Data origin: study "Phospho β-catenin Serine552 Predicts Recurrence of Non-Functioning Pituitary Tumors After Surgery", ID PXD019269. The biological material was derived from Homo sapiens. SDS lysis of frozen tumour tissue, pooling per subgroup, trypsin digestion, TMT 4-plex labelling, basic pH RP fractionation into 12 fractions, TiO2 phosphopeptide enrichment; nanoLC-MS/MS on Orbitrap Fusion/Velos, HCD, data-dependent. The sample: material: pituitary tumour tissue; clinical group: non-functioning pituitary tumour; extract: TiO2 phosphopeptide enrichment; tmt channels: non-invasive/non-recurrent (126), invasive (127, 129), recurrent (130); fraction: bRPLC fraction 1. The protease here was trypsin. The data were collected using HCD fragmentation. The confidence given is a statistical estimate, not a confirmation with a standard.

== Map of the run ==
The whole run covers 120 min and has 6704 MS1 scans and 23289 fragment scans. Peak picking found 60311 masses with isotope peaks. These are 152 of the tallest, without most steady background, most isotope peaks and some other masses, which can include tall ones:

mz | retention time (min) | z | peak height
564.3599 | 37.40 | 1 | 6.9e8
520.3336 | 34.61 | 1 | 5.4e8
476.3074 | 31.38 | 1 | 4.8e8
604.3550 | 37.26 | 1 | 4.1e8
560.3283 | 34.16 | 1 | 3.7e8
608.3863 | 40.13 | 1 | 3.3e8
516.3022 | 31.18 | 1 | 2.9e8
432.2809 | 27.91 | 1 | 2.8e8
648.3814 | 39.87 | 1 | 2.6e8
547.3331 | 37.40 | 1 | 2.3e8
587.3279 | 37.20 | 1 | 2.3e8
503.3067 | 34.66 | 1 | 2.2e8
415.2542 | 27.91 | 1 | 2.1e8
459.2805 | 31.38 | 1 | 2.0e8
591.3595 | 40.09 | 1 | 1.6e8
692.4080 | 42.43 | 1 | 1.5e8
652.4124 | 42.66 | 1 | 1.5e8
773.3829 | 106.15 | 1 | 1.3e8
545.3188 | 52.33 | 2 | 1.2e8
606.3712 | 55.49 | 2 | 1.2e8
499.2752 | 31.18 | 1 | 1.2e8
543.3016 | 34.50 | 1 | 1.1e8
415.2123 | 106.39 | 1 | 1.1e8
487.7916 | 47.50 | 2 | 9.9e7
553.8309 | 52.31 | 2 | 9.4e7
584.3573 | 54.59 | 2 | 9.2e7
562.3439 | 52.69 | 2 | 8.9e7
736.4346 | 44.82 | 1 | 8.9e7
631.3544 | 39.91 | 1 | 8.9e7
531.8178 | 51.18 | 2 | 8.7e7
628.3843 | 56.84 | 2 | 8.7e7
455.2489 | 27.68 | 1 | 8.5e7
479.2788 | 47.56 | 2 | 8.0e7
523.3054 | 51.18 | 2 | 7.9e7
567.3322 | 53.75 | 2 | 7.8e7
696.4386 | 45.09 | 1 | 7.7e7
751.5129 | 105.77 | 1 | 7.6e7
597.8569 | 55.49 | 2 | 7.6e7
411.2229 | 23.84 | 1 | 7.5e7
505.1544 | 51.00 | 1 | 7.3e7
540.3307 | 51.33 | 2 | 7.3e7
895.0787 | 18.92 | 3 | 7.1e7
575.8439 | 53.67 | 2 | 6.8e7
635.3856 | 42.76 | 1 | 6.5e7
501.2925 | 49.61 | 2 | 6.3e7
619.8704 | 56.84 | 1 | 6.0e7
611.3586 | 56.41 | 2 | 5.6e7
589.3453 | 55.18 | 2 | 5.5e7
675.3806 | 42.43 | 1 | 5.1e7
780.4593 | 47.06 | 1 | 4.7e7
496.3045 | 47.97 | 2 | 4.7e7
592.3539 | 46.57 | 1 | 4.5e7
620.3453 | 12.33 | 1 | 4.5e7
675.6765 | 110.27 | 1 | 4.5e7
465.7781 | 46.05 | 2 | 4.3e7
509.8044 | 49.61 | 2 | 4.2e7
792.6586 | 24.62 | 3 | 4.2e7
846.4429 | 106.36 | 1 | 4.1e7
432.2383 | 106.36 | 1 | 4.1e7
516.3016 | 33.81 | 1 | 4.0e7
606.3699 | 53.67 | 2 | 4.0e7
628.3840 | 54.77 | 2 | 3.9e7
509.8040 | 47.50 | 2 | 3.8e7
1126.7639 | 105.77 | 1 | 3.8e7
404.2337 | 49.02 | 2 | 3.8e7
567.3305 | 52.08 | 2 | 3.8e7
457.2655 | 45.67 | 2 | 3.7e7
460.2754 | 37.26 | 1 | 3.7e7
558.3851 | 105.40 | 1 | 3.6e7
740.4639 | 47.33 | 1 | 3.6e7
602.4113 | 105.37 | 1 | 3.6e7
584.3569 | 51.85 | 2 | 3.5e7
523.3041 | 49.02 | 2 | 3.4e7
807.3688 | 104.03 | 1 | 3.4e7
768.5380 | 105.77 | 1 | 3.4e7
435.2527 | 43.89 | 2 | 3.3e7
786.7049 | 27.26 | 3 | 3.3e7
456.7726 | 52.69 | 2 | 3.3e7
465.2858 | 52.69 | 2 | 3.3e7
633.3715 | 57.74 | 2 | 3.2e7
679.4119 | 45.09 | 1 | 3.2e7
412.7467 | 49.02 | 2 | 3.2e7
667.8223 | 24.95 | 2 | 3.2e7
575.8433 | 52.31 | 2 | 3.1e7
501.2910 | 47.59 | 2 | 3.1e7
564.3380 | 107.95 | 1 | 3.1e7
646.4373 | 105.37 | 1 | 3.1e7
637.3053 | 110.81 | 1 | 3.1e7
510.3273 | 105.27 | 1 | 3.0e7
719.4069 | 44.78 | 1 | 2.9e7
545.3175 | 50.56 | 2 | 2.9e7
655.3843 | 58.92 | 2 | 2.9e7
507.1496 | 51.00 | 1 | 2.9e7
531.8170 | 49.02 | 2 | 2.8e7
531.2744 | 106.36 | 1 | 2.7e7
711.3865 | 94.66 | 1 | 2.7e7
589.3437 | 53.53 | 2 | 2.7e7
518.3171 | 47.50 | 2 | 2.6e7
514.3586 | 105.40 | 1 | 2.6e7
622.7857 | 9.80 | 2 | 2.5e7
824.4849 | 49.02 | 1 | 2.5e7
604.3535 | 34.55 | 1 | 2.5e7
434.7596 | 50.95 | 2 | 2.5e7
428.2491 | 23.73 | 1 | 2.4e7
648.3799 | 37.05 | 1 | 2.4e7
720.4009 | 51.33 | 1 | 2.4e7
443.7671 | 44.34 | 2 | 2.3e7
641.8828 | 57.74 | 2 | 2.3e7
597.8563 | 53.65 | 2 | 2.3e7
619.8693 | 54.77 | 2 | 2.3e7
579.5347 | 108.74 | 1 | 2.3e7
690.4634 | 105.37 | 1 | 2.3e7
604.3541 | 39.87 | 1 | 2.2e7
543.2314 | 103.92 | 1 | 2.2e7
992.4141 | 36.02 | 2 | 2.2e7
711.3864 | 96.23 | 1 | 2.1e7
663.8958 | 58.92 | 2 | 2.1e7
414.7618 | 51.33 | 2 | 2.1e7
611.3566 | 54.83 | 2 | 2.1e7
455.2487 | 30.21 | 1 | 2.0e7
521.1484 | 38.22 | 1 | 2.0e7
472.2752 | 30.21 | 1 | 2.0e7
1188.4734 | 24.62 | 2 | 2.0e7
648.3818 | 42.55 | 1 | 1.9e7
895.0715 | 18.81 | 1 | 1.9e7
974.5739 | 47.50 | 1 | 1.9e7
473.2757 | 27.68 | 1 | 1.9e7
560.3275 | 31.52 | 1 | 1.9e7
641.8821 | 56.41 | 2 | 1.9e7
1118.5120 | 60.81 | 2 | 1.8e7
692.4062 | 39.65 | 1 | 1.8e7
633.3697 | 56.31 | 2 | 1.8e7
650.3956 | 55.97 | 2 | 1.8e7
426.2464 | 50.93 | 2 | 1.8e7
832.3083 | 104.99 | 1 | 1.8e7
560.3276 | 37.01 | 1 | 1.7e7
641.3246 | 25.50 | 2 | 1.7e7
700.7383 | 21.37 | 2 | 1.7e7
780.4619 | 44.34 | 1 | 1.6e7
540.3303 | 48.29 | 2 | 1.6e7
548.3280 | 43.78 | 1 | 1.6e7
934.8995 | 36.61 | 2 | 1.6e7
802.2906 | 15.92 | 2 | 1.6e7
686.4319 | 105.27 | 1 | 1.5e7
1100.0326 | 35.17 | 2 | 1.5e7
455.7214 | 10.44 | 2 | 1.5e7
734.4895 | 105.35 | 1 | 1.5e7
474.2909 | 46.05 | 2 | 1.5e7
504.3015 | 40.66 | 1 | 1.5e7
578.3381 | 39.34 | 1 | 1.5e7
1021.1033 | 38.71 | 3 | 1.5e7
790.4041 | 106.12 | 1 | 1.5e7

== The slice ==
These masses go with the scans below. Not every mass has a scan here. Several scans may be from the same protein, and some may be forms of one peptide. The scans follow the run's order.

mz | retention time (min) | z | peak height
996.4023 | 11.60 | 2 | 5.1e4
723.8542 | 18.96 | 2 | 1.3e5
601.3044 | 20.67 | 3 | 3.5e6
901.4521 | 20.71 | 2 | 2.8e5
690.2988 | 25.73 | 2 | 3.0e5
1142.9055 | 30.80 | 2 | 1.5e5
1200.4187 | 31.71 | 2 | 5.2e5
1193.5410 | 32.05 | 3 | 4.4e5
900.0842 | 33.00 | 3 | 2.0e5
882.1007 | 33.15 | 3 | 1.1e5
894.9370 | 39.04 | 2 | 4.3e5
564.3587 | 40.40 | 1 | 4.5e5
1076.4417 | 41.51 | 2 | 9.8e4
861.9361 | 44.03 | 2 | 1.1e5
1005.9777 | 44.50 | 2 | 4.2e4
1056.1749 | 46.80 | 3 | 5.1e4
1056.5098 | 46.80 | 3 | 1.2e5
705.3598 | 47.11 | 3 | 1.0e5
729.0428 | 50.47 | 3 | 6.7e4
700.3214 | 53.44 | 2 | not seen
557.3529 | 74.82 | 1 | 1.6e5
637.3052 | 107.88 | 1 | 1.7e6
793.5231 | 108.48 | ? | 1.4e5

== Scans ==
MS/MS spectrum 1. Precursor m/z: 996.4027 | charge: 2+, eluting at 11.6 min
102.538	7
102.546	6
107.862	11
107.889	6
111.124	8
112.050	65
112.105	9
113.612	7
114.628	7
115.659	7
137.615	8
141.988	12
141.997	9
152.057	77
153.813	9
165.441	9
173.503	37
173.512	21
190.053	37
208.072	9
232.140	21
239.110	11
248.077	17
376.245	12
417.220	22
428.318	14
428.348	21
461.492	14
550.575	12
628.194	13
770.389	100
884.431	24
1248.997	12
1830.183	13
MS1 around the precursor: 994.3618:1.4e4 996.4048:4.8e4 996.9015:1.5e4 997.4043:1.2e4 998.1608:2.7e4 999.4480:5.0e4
Fragment annotation: y2 +GR (232.140) | y4 +GQ (417.220) | y7 +PQQ (770.389) | y8 +N (884.431) | b1 +[Acetyl]-M[Oxidation] (190.053)
ID: [Acetyl]-M[Oxidation]EENNDSTENPQQGQGR
Reliability: 90%
From: Rho GTPase-activating protein 24 (ARHGAP24, Q8N264)

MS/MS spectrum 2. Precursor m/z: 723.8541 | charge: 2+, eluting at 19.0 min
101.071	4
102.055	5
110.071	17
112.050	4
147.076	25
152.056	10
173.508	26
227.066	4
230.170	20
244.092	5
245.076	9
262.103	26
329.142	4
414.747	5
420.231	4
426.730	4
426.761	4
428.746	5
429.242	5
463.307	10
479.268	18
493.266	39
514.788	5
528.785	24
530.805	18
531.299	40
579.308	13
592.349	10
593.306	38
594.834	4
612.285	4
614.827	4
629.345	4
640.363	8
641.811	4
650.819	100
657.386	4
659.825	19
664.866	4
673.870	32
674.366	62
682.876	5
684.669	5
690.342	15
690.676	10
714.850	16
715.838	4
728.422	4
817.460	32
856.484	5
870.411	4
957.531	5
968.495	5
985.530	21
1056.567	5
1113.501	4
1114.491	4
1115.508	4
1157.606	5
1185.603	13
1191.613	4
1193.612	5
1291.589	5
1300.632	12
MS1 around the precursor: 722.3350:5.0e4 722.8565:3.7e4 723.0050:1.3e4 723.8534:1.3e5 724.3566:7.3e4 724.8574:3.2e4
Fragment annotation: y1 +Q (147.076) | y2 +D (262.103) | b4 (657.386) | b5 +A (728.422) | b6 +Q (856.484) | b6 2+ (428.746) | b7 +E (985.530) | b7 2+ (493.266) | b8 +A (1056.567) | b8 2+ (528.785) | b9 +E (1185.603) | b9 2+ (593.306) | b10 +D (1300.632) | b10 2+ (650.819) | y2-H2O (244.092) | y2-NH3 (245.076) | b4-NH3 (640.363) | b6-NH3 2+ (420.231) | b7-NH3 (968.495) | b10-H2O 2+ (641.811) | a7 (957.531) | a9 (1157.606) | parent-H2O 2+ (714.850) | int EAQ (329.142) | immonium Q (101.071) | immonium E (102.055) | intact tag (230.170)
ID: [TMT6plex]-ARAEAQEAEDQ
Reliability: 99%
From: ProSAAS (PCSK1N, Q9UHG2)

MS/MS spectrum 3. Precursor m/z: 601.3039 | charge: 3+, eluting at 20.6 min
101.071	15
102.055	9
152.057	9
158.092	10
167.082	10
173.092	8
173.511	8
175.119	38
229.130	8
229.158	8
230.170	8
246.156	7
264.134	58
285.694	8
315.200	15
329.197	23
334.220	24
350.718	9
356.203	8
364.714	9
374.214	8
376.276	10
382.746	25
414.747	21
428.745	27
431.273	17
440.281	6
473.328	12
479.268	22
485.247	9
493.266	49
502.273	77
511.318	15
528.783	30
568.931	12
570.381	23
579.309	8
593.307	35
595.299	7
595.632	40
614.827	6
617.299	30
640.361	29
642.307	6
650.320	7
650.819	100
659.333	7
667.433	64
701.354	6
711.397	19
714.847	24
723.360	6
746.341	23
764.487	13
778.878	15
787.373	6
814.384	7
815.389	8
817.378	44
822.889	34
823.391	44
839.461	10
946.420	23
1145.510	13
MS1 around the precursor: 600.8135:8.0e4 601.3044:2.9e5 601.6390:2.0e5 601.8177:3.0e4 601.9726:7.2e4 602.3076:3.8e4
Against scan 2, this peptide measures about 355.20 Da heavier. Recurring here: scan 2's b6 2+, b7 2+, b8 2+, b9 2+ and b10 2+. Shifted by that mass: that scan's y1 to 502.273 (y4 here), y2 to 617.299 (y5 here).
Fragment annotation: y1 +R (175.119) | y2 +A (246.156) | y3 +Q (374.214) | y4 +Q (502.273) | y5 +D (617.299) | y6 +E (746.341) | y7 +A (817.378) | y8 +E (946.420) | y10 +AQ (1145.510) | b2 2+ +[TMT6plex]-AR (229.158) | b4 2+ +AE (329.197) | b5 2+ +A (364.714) | b6 2+ +Q (428.745) | b7 2+ +E (493.266) | b8 2+ +A (528.783) | b9 2+ +E (593.307) | b10 2+ +D (650.819) | b11 2+ +Q (714.847) | b12 2+ +Q (778.878) | y1-NH3 (158.092) | y2-NH3 (229.130) | y4-NH3 (485.247) | b2-NH3 (440.281) | b3-NH3 (511.318) | b4-NH3 (640.361) | b5-NH3 (711.397) | b5-NH3 2+ (356.203) | b6-NH3 (839.461) | b10-NH3 2+ (642.307) | parent-H2O 3+ (595.299) | parent-NH3 3+ (595.632) | immonium Q (101.071) | immonium E (102.055) | intact tag (230.170)
ID: [TMT6plex]-ARAEAQEAEDQQAR
Reliability: 99%
From: ProSAAS (PCSK1N, Q9UHG2)

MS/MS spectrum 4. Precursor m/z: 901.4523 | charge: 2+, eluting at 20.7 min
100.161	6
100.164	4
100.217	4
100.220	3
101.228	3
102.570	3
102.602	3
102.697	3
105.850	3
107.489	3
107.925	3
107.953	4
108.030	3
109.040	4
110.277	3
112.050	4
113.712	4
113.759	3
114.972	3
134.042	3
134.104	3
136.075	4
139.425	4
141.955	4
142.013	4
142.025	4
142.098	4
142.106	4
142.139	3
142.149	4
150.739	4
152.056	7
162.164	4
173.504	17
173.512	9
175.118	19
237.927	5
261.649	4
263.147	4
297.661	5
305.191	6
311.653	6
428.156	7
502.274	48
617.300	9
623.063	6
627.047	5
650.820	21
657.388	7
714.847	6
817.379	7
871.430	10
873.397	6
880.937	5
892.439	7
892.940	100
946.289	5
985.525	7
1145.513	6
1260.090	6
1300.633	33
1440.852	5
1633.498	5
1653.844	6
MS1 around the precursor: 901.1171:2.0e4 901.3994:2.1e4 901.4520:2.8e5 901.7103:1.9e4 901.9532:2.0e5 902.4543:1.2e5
Same neutral mass as scan 3, in a different charge state and at about the same time. Shared peaks include scan 3's b10 2+, b11 2+, y1, y4, y5, y7 and y10.
Fragment annotation: y1 +R (175.118) | y4 +QQA (502.274) | y5 +D (617.300) | y7 +AE (817.379) | y10 +AQE (1145.513) | b4 (657.388) | b7 +AQE (985.525) | b10 +AED (1300.633) | b10 2+ (650.820) | b11 2+ +Q (714.847) | parent-H2O 2+ (892.439) | parent-NH3 2+ (892.940)
ID: [TMT6plex]-ARAEAQEAEDQQAR
Reliability: 90%
From: ProSAAS (PCSK1N, Q9UHG2)

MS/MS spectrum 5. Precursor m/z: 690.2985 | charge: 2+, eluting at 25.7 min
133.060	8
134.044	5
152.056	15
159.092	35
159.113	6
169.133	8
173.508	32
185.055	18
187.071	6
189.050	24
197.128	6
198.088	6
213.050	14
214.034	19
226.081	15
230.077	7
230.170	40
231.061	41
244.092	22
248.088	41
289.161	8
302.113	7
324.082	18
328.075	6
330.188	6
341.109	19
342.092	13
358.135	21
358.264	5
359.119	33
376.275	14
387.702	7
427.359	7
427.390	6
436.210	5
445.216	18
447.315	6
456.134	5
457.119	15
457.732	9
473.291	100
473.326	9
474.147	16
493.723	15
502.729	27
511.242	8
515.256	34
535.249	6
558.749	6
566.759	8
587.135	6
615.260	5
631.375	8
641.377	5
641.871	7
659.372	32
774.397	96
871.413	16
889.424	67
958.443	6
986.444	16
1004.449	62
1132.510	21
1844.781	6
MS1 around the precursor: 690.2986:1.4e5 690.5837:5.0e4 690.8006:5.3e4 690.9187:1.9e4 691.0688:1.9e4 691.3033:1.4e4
Fragment annotation: y1 +D (134.044) | y2 +N (248.088) | b2 +K[TMT6plex]D (473.291) | b3 +W (659.372) | b4 +D (774.397) | b4 2+ (387.702) | b5 +D (889.424) | b5 2+ (445.216) | b6 +D (1004.449) | b6 2+ (502.729) | b7 +Q (1132.510) | b7 2+ (566.759) | y2-H2O (230.077) | y2-NH3 (231.061) | y3-H2O (358.135) | y3-NH3 (359.119) | y4-NH3 (474.147) | b5-H2O (871.413) | b5-H2O 2+ (436.210) | b6-H2O (986.444) | b6-H2O 2+ (493.723) | a3 (631.375) | int DQ (244.092) | int DW (302.113) | immonium W (159.092) | intact tag (230.170)
ID: K[TMT6plex]DWDDDQND
Reliability: 90%
From: T-complex protein 1 subunit theta (CCT8, P50990)

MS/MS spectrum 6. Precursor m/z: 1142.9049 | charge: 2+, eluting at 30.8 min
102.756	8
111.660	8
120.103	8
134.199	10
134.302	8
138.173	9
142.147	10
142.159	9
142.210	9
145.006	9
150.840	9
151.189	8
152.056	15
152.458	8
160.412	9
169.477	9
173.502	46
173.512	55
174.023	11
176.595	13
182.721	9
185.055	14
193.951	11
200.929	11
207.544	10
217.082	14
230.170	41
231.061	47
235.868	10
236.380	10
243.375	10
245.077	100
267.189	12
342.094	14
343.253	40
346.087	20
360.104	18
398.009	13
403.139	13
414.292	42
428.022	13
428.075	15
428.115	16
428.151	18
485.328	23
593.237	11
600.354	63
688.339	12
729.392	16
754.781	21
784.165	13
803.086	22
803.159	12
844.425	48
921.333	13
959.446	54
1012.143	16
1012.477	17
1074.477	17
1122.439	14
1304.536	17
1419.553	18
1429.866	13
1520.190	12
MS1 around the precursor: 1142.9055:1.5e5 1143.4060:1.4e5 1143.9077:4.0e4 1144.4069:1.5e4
Fragment annotation: b1 +[TMT6plex]-L (343.253) | b2 +A (414.292) | b3 +A (485.328) | b4 +D (600.354) | b5 +E (729.392) | b6 +D (844.425) | b7 +D (959.446) | b8 +D (1074.477) | b10 +DD (1304.536) | b11 +D (1419.553) | y2-H2O (245.077) | y3-H2O (360.104) | int DDD (346.087) | intact tag (230.170)
ID: [TMT6plex]-LAADEDDDDDDEEDDDED
Reliability: 99%
From: Nucleophosmin (NPM1, P06748)

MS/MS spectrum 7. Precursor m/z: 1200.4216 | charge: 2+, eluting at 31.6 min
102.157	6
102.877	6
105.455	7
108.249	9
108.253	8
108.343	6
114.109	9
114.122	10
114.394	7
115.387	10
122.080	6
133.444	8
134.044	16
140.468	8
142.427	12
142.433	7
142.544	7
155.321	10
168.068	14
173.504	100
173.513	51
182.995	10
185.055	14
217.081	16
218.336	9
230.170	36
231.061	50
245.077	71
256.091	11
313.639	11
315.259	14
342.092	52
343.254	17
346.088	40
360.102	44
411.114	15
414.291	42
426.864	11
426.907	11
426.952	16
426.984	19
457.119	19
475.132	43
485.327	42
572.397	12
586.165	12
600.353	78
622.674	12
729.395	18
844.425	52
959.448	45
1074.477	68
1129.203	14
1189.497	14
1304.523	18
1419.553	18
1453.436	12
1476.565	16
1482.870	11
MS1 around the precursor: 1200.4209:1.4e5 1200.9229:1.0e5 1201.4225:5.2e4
Compared with scan 6, this peptide measures about 115.03 Da heavier. The peaks in common include that scan's b3, b4, b5, b6, b7, b8, b10 and b11.
Fragment annotation: y1 +D (134.044) | b1 +[TMT6plex]-L (343.254) | b2 +A (414.291) | b3 +A (485.327) | b4 +D (600.353) | b5 +E (729.395) | b6 +D (844.425) | b7 +D (959.448) | b8 +D (1074.477) | b9 +D (1189.497) | b10 +D (1304.523) | b11 +D (1419.553) | y2-H2O (231.061) | y3-H2O (360.102) | y4-H2O (475.132) | a1 (315.259) | int DE-CO (217.081) | int DE (245.077) | int DDD (346.088) | intact tag (230.170)
ID: [TMT6plex]-LAADEDDDDDDEEDDDEDD
Reliability: 99%
From: Nucleophosmin (NPM1, P06748)

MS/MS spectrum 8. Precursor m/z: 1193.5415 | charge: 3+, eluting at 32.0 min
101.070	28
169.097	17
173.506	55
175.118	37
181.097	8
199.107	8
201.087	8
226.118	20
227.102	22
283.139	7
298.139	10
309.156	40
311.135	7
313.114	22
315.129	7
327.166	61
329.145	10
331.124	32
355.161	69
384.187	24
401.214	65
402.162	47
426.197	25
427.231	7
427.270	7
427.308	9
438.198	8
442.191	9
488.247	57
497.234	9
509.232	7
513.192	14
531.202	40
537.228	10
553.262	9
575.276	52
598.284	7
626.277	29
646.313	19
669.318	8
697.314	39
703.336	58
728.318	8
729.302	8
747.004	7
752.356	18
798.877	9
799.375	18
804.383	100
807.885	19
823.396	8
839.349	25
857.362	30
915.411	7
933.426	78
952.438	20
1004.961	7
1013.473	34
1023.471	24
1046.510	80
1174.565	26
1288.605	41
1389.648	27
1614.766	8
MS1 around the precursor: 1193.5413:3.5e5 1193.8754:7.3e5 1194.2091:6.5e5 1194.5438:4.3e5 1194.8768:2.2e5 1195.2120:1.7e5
Fragment annotation: y1 +R (175.118) | y3 +PE (401.214) | y4 +S (488.247) | y5 +S (575.276) | y6 +A (646.313) | y7 +G (703.336) | y8 +T (804.383) | y9 +E (933.426) | y10 +L (1046.510) | y11 +Q (1174.565) | y12 +N (1288.605) | y13 +T (1389.648) | y15 +PQ (1614.766) | y15 2+ (807.885) | y20 2+ (1013.473) | b3 +DSQ (331.124) | b4 +A (402.162) | b5 +E (531.202) | b7 +PT (729.302) | b8 +Q (857.362) | y3-NH3 (384.187) | y9-H2O (915.411) | y15-H2O 2+ (798.877) | y15-NH3 2+ (799.375) | y20-NH3 2+ (1004.961) | b3-H2O (313.114) | b5-H2O (513.192) | b8-H2O (839.349) | int AP (169.097) | int PT-H2O (181.097) | int PT (199.107) | int AE (201.087) | int QP (226.118) | int EP (227.102) | int GPQ (283.139) | int AEP (298.139) | int PTQ-H2O (309.156) | int QAE-H2O (311.135) | int AEGG (315.129) | int PTQ (327.166) | int QAE (329.145) | int QPE (355.161) | int QAEP (426.197) | int PEQAA (497.234) | int PAEGGP (509.232) | int PTQPE (553.262) | int PEQAAE (626.277) | immonium Q (101.070)
ID: DSQAEPTQPEQAAEAPAEGGPQTNQLETGASSPER
Reliability: 99%
From: Zinc finger and BTB domain-containing protein 20 (ZBTB20, Q9HC78)

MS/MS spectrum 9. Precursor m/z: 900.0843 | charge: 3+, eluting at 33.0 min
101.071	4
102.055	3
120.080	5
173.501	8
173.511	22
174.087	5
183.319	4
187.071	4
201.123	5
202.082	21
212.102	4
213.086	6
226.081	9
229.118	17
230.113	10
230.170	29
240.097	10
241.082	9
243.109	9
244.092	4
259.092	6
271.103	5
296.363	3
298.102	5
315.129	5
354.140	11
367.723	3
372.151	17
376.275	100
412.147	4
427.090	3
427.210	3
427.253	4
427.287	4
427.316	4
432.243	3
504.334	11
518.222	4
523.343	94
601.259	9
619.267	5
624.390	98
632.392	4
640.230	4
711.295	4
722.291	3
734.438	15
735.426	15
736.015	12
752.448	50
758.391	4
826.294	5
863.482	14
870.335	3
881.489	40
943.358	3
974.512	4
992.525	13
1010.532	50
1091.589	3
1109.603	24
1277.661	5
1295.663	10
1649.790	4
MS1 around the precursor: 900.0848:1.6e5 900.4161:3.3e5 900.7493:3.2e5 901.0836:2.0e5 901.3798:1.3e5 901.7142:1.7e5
Fragment annotation: y1 +K[TMT6plex] (376.275) | y2 +F (523.343) | y3 +T (624.390) | y4 +Q (752.448) | y5 +E (881.489) | y6 +E (1010.532) | y7 +V (1109.603) | y9 +GE (1295.663) | b2 +NS (202.082) | b5 +STQ (518.222) | b6 +T (619.267) | y4-H2O (734.438) | y4-NH3 (735.426) | y4-H2O 2+ (367.723) | y5-H2O (863.482) | y5-H2O 2+ (432.243) | y6-H2O (992.525) | y7-H2O (1091.589) | y9-H2O (1277.661) | y12-NH3 (1649.790) | b3-H2O (271.103) | b4-H2O (372.151) | b6-H2O (601.259) | a2 (174.087) | int GE (187.071) | int EV-CO (201.123) | int TQ-H2O (212.102) | int NE-H2O (226.081) | int EV (229.118) | int TQ (230.113) | int EE-H2O (241.082) | int QN (243.109) | int NE (244.092) | int EE (259.092) | int QGE (315.129) | immonium Q (101.071) | immonium E (102.055) | immonium F (120.080) | intact tag (230.170)
ID: NSSTQTQNGNENQGEVEEQTFK[TMT6plex]
Reliability: 99%
From: A-kinase anchor protein 9 (AKAP9, Q99996)

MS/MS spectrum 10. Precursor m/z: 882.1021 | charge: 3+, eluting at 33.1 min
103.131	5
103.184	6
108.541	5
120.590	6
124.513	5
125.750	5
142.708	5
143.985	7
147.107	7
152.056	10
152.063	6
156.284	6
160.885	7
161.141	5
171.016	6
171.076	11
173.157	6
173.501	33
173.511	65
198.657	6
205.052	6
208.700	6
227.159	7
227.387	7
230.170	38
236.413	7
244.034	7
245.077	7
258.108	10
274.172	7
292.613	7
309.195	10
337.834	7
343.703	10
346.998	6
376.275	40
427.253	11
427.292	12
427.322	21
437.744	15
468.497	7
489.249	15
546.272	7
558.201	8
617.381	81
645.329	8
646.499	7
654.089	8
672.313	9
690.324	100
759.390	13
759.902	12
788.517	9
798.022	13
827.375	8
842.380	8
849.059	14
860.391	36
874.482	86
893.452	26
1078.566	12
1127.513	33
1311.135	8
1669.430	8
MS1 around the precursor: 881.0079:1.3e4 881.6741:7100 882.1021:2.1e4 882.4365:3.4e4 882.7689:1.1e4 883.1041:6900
Fragment annotation: nothing assigned
ID: no confident match

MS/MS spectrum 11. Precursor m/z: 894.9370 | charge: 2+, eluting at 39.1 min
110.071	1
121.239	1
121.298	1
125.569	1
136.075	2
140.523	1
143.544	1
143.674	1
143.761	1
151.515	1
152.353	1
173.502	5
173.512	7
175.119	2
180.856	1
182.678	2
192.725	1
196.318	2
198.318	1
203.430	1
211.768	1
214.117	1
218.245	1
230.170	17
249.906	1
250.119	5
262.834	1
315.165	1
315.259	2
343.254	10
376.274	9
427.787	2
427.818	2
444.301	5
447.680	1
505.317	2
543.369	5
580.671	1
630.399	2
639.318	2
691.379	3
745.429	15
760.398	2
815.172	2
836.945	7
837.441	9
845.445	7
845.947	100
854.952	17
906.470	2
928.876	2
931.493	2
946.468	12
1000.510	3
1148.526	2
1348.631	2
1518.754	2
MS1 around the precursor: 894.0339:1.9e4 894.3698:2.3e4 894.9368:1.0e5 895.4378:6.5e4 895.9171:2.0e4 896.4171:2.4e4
Fragment annotation: y1 +K[TMT6plex] (376.274) | y2 +E (505.317) | y4 +GE (691.379) | b1 +[TMT6plex]-L (343.254) | b2 +T (444.301) | b3 +V (543.369) | b4 +S (630.399) | b5 +D (745.429) | b7 +GE (931.493) | y5-H3PO4 (760.398) | y7-H3PO4 (946.468) | y9-H3PO4 (1148.526) | y11-H3PO4 (1348.631) | b8-H3PO4 (1000.510) | a1 (315.259) | parent-H3PO4 2+ (845.947) | intact tag (230.170)
ID: [TMT6plex]-LTVSDGES[Phospho]GEEK[TMT6plex]
Reliability: 99%
From: Transcriptional regulator ATRX (ATRX, P46100)

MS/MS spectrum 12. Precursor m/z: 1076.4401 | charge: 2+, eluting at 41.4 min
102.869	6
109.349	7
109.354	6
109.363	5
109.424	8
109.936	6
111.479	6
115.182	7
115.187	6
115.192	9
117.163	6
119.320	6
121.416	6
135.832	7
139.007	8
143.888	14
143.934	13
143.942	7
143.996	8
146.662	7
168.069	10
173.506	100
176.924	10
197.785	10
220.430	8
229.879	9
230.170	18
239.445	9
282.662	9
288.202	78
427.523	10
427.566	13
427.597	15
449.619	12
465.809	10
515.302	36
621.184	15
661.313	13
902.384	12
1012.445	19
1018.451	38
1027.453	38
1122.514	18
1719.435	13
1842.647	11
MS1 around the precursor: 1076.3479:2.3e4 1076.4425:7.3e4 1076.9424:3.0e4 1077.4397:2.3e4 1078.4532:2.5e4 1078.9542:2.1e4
Fragment annotation: y2 +IR (288.202) | y5 +EED (661.313) | b3 +[TMT6plex]-IGD (515.302) | b8 (1122.514) | parent-H3PO4 2+ (1027.453) | intact tag (230.170)
ID: [TMT6plex]-IGDEYAEDSS[Phospho]DEEDIR
Reliability: 45%
Runners-up: [TMT6plex]-IGDEYAEDS[Phospho]SDEEDIR (confidence 40%)
From: Ribosome biogenesis protein BOP1 (BOP1, Q14137)

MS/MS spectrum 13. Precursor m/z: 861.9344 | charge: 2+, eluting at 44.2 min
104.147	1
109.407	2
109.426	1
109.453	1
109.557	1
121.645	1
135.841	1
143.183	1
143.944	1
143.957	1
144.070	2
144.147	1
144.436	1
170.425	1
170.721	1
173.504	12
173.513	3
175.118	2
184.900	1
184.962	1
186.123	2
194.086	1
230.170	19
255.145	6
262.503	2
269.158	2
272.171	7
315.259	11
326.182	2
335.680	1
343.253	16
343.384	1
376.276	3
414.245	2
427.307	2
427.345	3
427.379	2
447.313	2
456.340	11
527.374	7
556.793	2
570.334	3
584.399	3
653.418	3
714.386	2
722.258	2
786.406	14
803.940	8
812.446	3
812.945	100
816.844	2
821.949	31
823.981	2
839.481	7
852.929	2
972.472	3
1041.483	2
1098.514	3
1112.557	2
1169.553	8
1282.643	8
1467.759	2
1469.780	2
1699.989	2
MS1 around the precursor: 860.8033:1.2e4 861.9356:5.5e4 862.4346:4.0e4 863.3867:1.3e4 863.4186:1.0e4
Fragment annotation: y1 +R (175.118) | y2 +P (272.171) | y4 +AA (414.245) | y6 +GV (570.334) | y8 +SE (786.406) | y10 +AD (972.472) | b1 +[TMT6plex]-I (343.253) | b2 +L (456.340) | b3 +A (527.374) | b4 +G (584.399) | y2-NH3 (255.145) | y3-NH3 (326.182) | y12-H3PO4 (1098.514) | y13-H3PO4 (1169.553) | y14-H3PO4 (1282.643) | b5-H3PO4 (653.418) | b7-H3PO4 (839.481) | a1 (315.259) | parent-H3PO4 2+ (812.945) | parent-H2O 2+ (852.929) | intact tag (230.170)
ID: [TMT6plex]-ILAGS[Phospho]ADSEGVAAPR
Reliability: 99%
From: ProSAAS (PCSK1N, Q9UHG2)

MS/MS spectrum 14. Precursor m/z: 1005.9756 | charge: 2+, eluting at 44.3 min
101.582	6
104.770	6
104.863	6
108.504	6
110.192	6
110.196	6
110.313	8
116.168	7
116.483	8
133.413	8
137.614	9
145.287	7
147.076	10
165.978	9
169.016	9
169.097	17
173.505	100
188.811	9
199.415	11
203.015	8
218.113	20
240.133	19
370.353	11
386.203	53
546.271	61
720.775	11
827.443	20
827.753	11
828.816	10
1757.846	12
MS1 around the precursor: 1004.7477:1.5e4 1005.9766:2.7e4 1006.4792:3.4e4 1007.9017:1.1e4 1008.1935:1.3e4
Fragment annotation: y1 +Q (147.076) | y2 +A (218.113) | y4 +PA (386.203) | b3 +[TMT6plex]-NSD (546.271) | b6 +PAL (827.443) | int APA (240.133)
ID: [TMT6plex]-NSDPALGLDDDPDAPAAQ
Reliability: 90%
From: ProSAAS (PCSK1N, Q9UHG2)

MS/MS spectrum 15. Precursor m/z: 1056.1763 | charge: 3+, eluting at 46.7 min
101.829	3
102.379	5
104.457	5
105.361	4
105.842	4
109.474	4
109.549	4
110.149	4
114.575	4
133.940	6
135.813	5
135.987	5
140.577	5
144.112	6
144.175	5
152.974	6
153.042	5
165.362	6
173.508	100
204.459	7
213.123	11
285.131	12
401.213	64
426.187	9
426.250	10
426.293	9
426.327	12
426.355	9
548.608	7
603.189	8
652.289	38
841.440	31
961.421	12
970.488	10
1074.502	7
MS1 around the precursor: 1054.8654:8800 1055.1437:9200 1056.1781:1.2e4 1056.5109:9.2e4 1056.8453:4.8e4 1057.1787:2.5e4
Fragment annotation: y3 +PER (401.213) | y7 (841.440) | y8 +E (970.488) | b4 (652.289) | b7 +PPD (961.421) | b8 +L (1074.502)
ID: [TMT6plex]-SS[Phospho]PAPPDLPTPGSAAGVQQEEPETIPER
Reliability: 55%
Runners-up: [TMT6plex]-S[Phospho]SPAPPDLPTPGSAAGVQQEEPETIPER (confidence 5%)
From: Zinc finger and SCAN domain-containing protein 18 (ZSCAN18, Q8TBC5), if the peptide is right

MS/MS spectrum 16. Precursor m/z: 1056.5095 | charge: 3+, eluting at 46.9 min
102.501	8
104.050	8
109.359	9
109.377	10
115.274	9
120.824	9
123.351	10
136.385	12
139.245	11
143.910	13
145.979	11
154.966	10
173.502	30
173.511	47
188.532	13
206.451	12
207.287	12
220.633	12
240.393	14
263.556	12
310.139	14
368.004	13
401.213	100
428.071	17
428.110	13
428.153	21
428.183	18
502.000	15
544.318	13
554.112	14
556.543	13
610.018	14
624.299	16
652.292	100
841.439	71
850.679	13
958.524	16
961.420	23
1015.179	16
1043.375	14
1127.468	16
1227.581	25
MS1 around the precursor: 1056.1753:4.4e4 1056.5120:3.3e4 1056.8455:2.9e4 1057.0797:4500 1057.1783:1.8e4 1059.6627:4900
Fragment annotation: y3 +PER (401.213) | y7 (841.439) | y10 +QEE (1227.581) | b4 (652.292) | b7 +PPD (961.420) | int PPD (310.139)
ID: [TMT6plex]-SS[Phospho]PAPPDLPTPGSAAGVQQEEPETIPER as its M+1 isotope
Reliability: 55%
Runners-up: [TMT6plex]-S[Phospho]SPAPPDLPTPGSAAGVQQEEPETIPER as its M+1 isotope (confidence 5%)
From: Zinc finger and SCAN domain-containing protein 18 (ZSCAN18, Q8TBC5), if the peptide is right

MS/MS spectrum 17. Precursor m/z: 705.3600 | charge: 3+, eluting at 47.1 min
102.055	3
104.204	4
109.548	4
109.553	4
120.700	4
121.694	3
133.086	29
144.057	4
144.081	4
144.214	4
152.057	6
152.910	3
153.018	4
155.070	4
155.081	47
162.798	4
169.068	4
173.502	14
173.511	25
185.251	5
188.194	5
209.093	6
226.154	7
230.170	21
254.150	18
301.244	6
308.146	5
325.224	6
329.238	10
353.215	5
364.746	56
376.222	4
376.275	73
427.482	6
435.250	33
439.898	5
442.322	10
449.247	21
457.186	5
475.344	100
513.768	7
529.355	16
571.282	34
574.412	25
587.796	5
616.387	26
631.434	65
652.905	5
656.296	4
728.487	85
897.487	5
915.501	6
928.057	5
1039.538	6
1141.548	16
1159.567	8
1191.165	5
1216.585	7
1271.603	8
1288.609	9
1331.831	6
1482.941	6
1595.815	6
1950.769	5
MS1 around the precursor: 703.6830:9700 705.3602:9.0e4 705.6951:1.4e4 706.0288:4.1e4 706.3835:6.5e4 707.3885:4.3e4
Fragment annotation: y1 +K[TMT6plex] (376.275) | y2 +V (475.344) | y3 +V (574.412) | y4 +G (631.434) | y5 +P (728.487) | y5 2+ (364.746) | b1 +[TMT6plex]-V (329.238) | b2 +L (442.322) | b3 +S (529.355) | b4 +S (616.387) | b7-H3PO4 (915.501) | b9-H3PO4 (1159.567) | b10-H3PO4 (1288.609) | a1 (301.244) | int PG (155.081) | int PGV (254.150) | int PGVV (353.215) | immonium E (102.055) | intact tag (230.170)
ID: [TMT6plex]-VLSSTS[Phospho]EEDEPGVVK[TMT6plex]
Reliability: 60%
Runners-up: [TMT6plex]-VLSST[Phospho]SEEDEPGVVK[TMT6plex] (confidence 35%)
From: Nuclear receptor coactivator 7 (NCOA7, Q8NI08)

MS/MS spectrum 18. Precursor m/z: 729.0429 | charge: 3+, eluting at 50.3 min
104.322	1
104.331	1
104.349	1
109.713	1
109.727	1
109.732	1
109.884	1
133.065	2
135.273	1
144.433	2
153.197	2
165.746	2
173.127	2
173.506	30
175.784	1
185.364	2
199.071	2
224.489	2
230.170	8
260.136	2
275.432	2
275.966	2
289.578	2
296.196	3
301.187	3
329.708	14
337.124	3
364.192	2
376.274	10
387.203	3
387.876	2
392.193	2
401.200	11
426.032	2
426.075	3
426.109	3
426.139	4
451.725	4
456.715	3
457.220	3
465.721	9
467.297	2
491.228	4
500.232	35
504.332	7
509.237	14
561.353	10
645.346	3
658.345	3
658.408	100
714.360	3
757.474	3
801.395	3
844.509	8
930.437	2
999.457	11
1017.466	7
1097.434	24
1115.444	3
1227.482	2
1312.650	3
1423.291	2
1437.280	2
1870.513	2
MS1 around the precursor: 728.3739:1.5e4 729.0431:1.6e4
Fragment annotation: y1 +K[TMT6plex] (376.274) | y2 +Q (504.332) | y3 +G (561.353) | y4 +P (658.408) | y4 2+ (329.708) | y5 +V (757.474) | y6 +S (844.509) | b5 (645.346) | b9 (1115.444) | b6-H3PO4 (714.360) | b7-H3PO4 (801.395) | b8-H3PO4 (930.437) | b9-H3PO4 (1017.466) | b9-H2O (1097.434) | intact tag (230.170)
ID: [TMT6plex]-ASEGAS[Phospho]SESLLSVPGQK[TMT6plex]
Reliability: 65%
Runners-up: [TMT6plex]-ASEGASS[Phospho]ESLLSVPGQK[TMT6plex] (confidence 35%)
From: DmX-like protein 2 (DMXL2, Q8TDJ6)

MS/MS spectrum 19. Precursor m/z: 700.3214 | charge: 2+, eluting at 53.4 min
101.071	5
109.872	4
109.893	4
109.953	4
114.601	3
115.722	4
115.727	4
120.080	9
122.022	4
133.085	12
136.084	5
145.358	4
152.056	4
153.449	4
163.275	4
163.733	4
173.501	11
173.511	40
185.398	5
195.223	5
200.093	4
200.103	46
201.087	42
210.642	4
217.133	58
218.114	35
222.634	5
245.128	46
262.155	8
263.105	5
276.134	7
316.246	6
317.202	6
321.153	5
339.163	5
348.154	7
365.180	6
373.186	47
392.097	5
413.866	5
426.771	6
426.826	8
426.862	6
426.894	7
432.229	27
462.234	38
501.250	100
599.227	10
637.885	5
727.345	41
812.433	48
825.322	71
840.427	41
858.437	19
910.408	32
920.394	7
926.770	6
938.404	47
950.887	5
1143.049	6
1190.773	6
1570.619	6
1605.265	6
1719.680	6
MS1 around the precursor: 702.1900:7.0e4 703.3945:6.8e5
Fragment annotation: y2 +QA (218.114) | y3 +F (365.180) | y4 +P (462.234) | b1 +[TMT6plex]-S (317.202) | b2 +D (432.229) | b3 +S[Phospho] (599.227) | b5 +PE (825.322) | b6 +I (938.404) | y2-H2O (200.103) | y2-NH3 (201.087) | y3-NH3 (348.154) | b3-H3PO4 (501.250) | b5-H3PO4 (727.345) | b6-H3PO4 (840.427) | b6-H2O (920.394) | a6 (910.408) | int PF-CO (217.133) | int PF (245.128) | int FQ (276.134) | int PFQ (373.186) | immonium Q (101.071) | immonium F (120.080)
ID: [TMT6plex]-SDS[Phospho]PEIPFQA
Reliability: 99%
From: TP53-binding protein 1 (TP53BP1, Q12888)

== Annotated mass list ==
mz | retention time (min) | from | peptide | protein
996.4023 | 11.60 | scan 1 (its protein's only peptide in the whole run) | [Acetyl]-M[Oxidation]EENNDSTENPQQGQGR | ARHGAP24 (rests on one peptide)
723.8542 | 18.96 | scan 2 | [TMT6plex]-ARAEAQEAEDQ | PCSK1N
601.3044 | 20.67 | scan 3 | [TMT6plex]-ARAEAQEAEDQQAR | PCSK1N
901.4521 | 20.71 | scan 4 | [TMT6plex]-ARAEAQEAEDQQAR | PCSK1N
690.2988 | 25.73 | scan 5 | K[TMT6plex]DWDDDQND | CCT8
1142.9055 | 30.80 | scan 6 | [TMT6plex]-LAADEDDDDDDEEDDDED | NPM1
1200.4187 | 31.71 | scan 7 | [TMT6plex]-LAADEDDDDDDEEDDDEDD | NPM1
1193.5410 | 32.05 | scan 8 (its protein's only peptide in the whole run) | DSQAEPTQPEQAAEAPAEGGPQTNQLETGASSPER | ZBTB20 (rests on one peptide)
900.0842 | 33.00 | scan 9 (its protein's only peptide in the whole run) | NSSTQTQNGNENQGEVEEQTFK[TMT6plex] | AKAP9 (rests on one peptide)
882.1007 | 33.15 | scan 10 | unknown | -
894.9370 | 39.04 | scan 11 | [TMT6plex]-LTVSDGES[Phospho]GEEK[TMT6plex] | ATRX
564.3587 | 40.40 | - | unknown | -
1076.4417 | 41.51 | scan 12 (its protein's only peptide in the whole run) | [TMT6plex]-IGDEYAEDSS[Phospho]DEEDIR (site uncertain) | BOP1 (rests on one peptide)
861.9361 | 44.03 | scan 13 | [TMT6plex]-ILAGS[Phospho]ADSEGVAAPR | PCSK1N
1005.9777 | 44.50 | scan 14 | [TMT6plex]-NSDPALGLDDDPDAPAAQ | PCSK1N
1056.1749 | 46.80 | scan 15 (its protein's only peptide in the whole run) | [TMT6plex]-SS[Phospho]PAPPDLPTPGSAAGVQQEEPETIPER (uncertain) | ZSCAN18, if the peptide is right (rests on one peptide)
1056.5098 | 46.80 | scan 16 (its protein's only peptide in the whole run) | [TMT6plex]-SS[Phospho]PAPPDLPTPGSAAGVQQEEPETIPER as its M+1 isotope (uncertain) | ZSCAN18, if the peptide is right (rests on one peptide)
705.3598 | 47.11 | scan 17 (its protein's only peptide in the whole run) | [TMT6plex]-VLSSTS[Phospho]EEDEPGVVK[TMT6plex] (site uncertain) | NCOA7 (rests on one peptide)
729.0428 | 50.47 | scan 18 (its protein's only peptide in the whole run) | [TMT6plex]-ASEGAS[Phospho]SESLLSVPGQK[TMT6plex] (site uncertain) | DMXL2 (rests on one peptide)
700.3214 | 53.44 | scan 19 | [TMT6plex]-SDS[Phospho]PEIPFQA | TP53BP1
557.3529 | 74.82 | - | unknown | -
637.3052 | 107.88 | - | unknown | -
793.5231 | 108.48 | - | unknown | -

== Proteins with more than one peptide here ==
- Scans 2, 3, 4, 13 and 14: 4 peptides of ProSAAS (PCSK1N, Q9UHG2). These scans cover residues 91-104, 118-135 and 202-216 of its 260 residues.
- Scans 6 and 7: 2 peptides of Nucleophosmin (NPM1, P06748). These scans cover residues 158-176 of its 294 residues.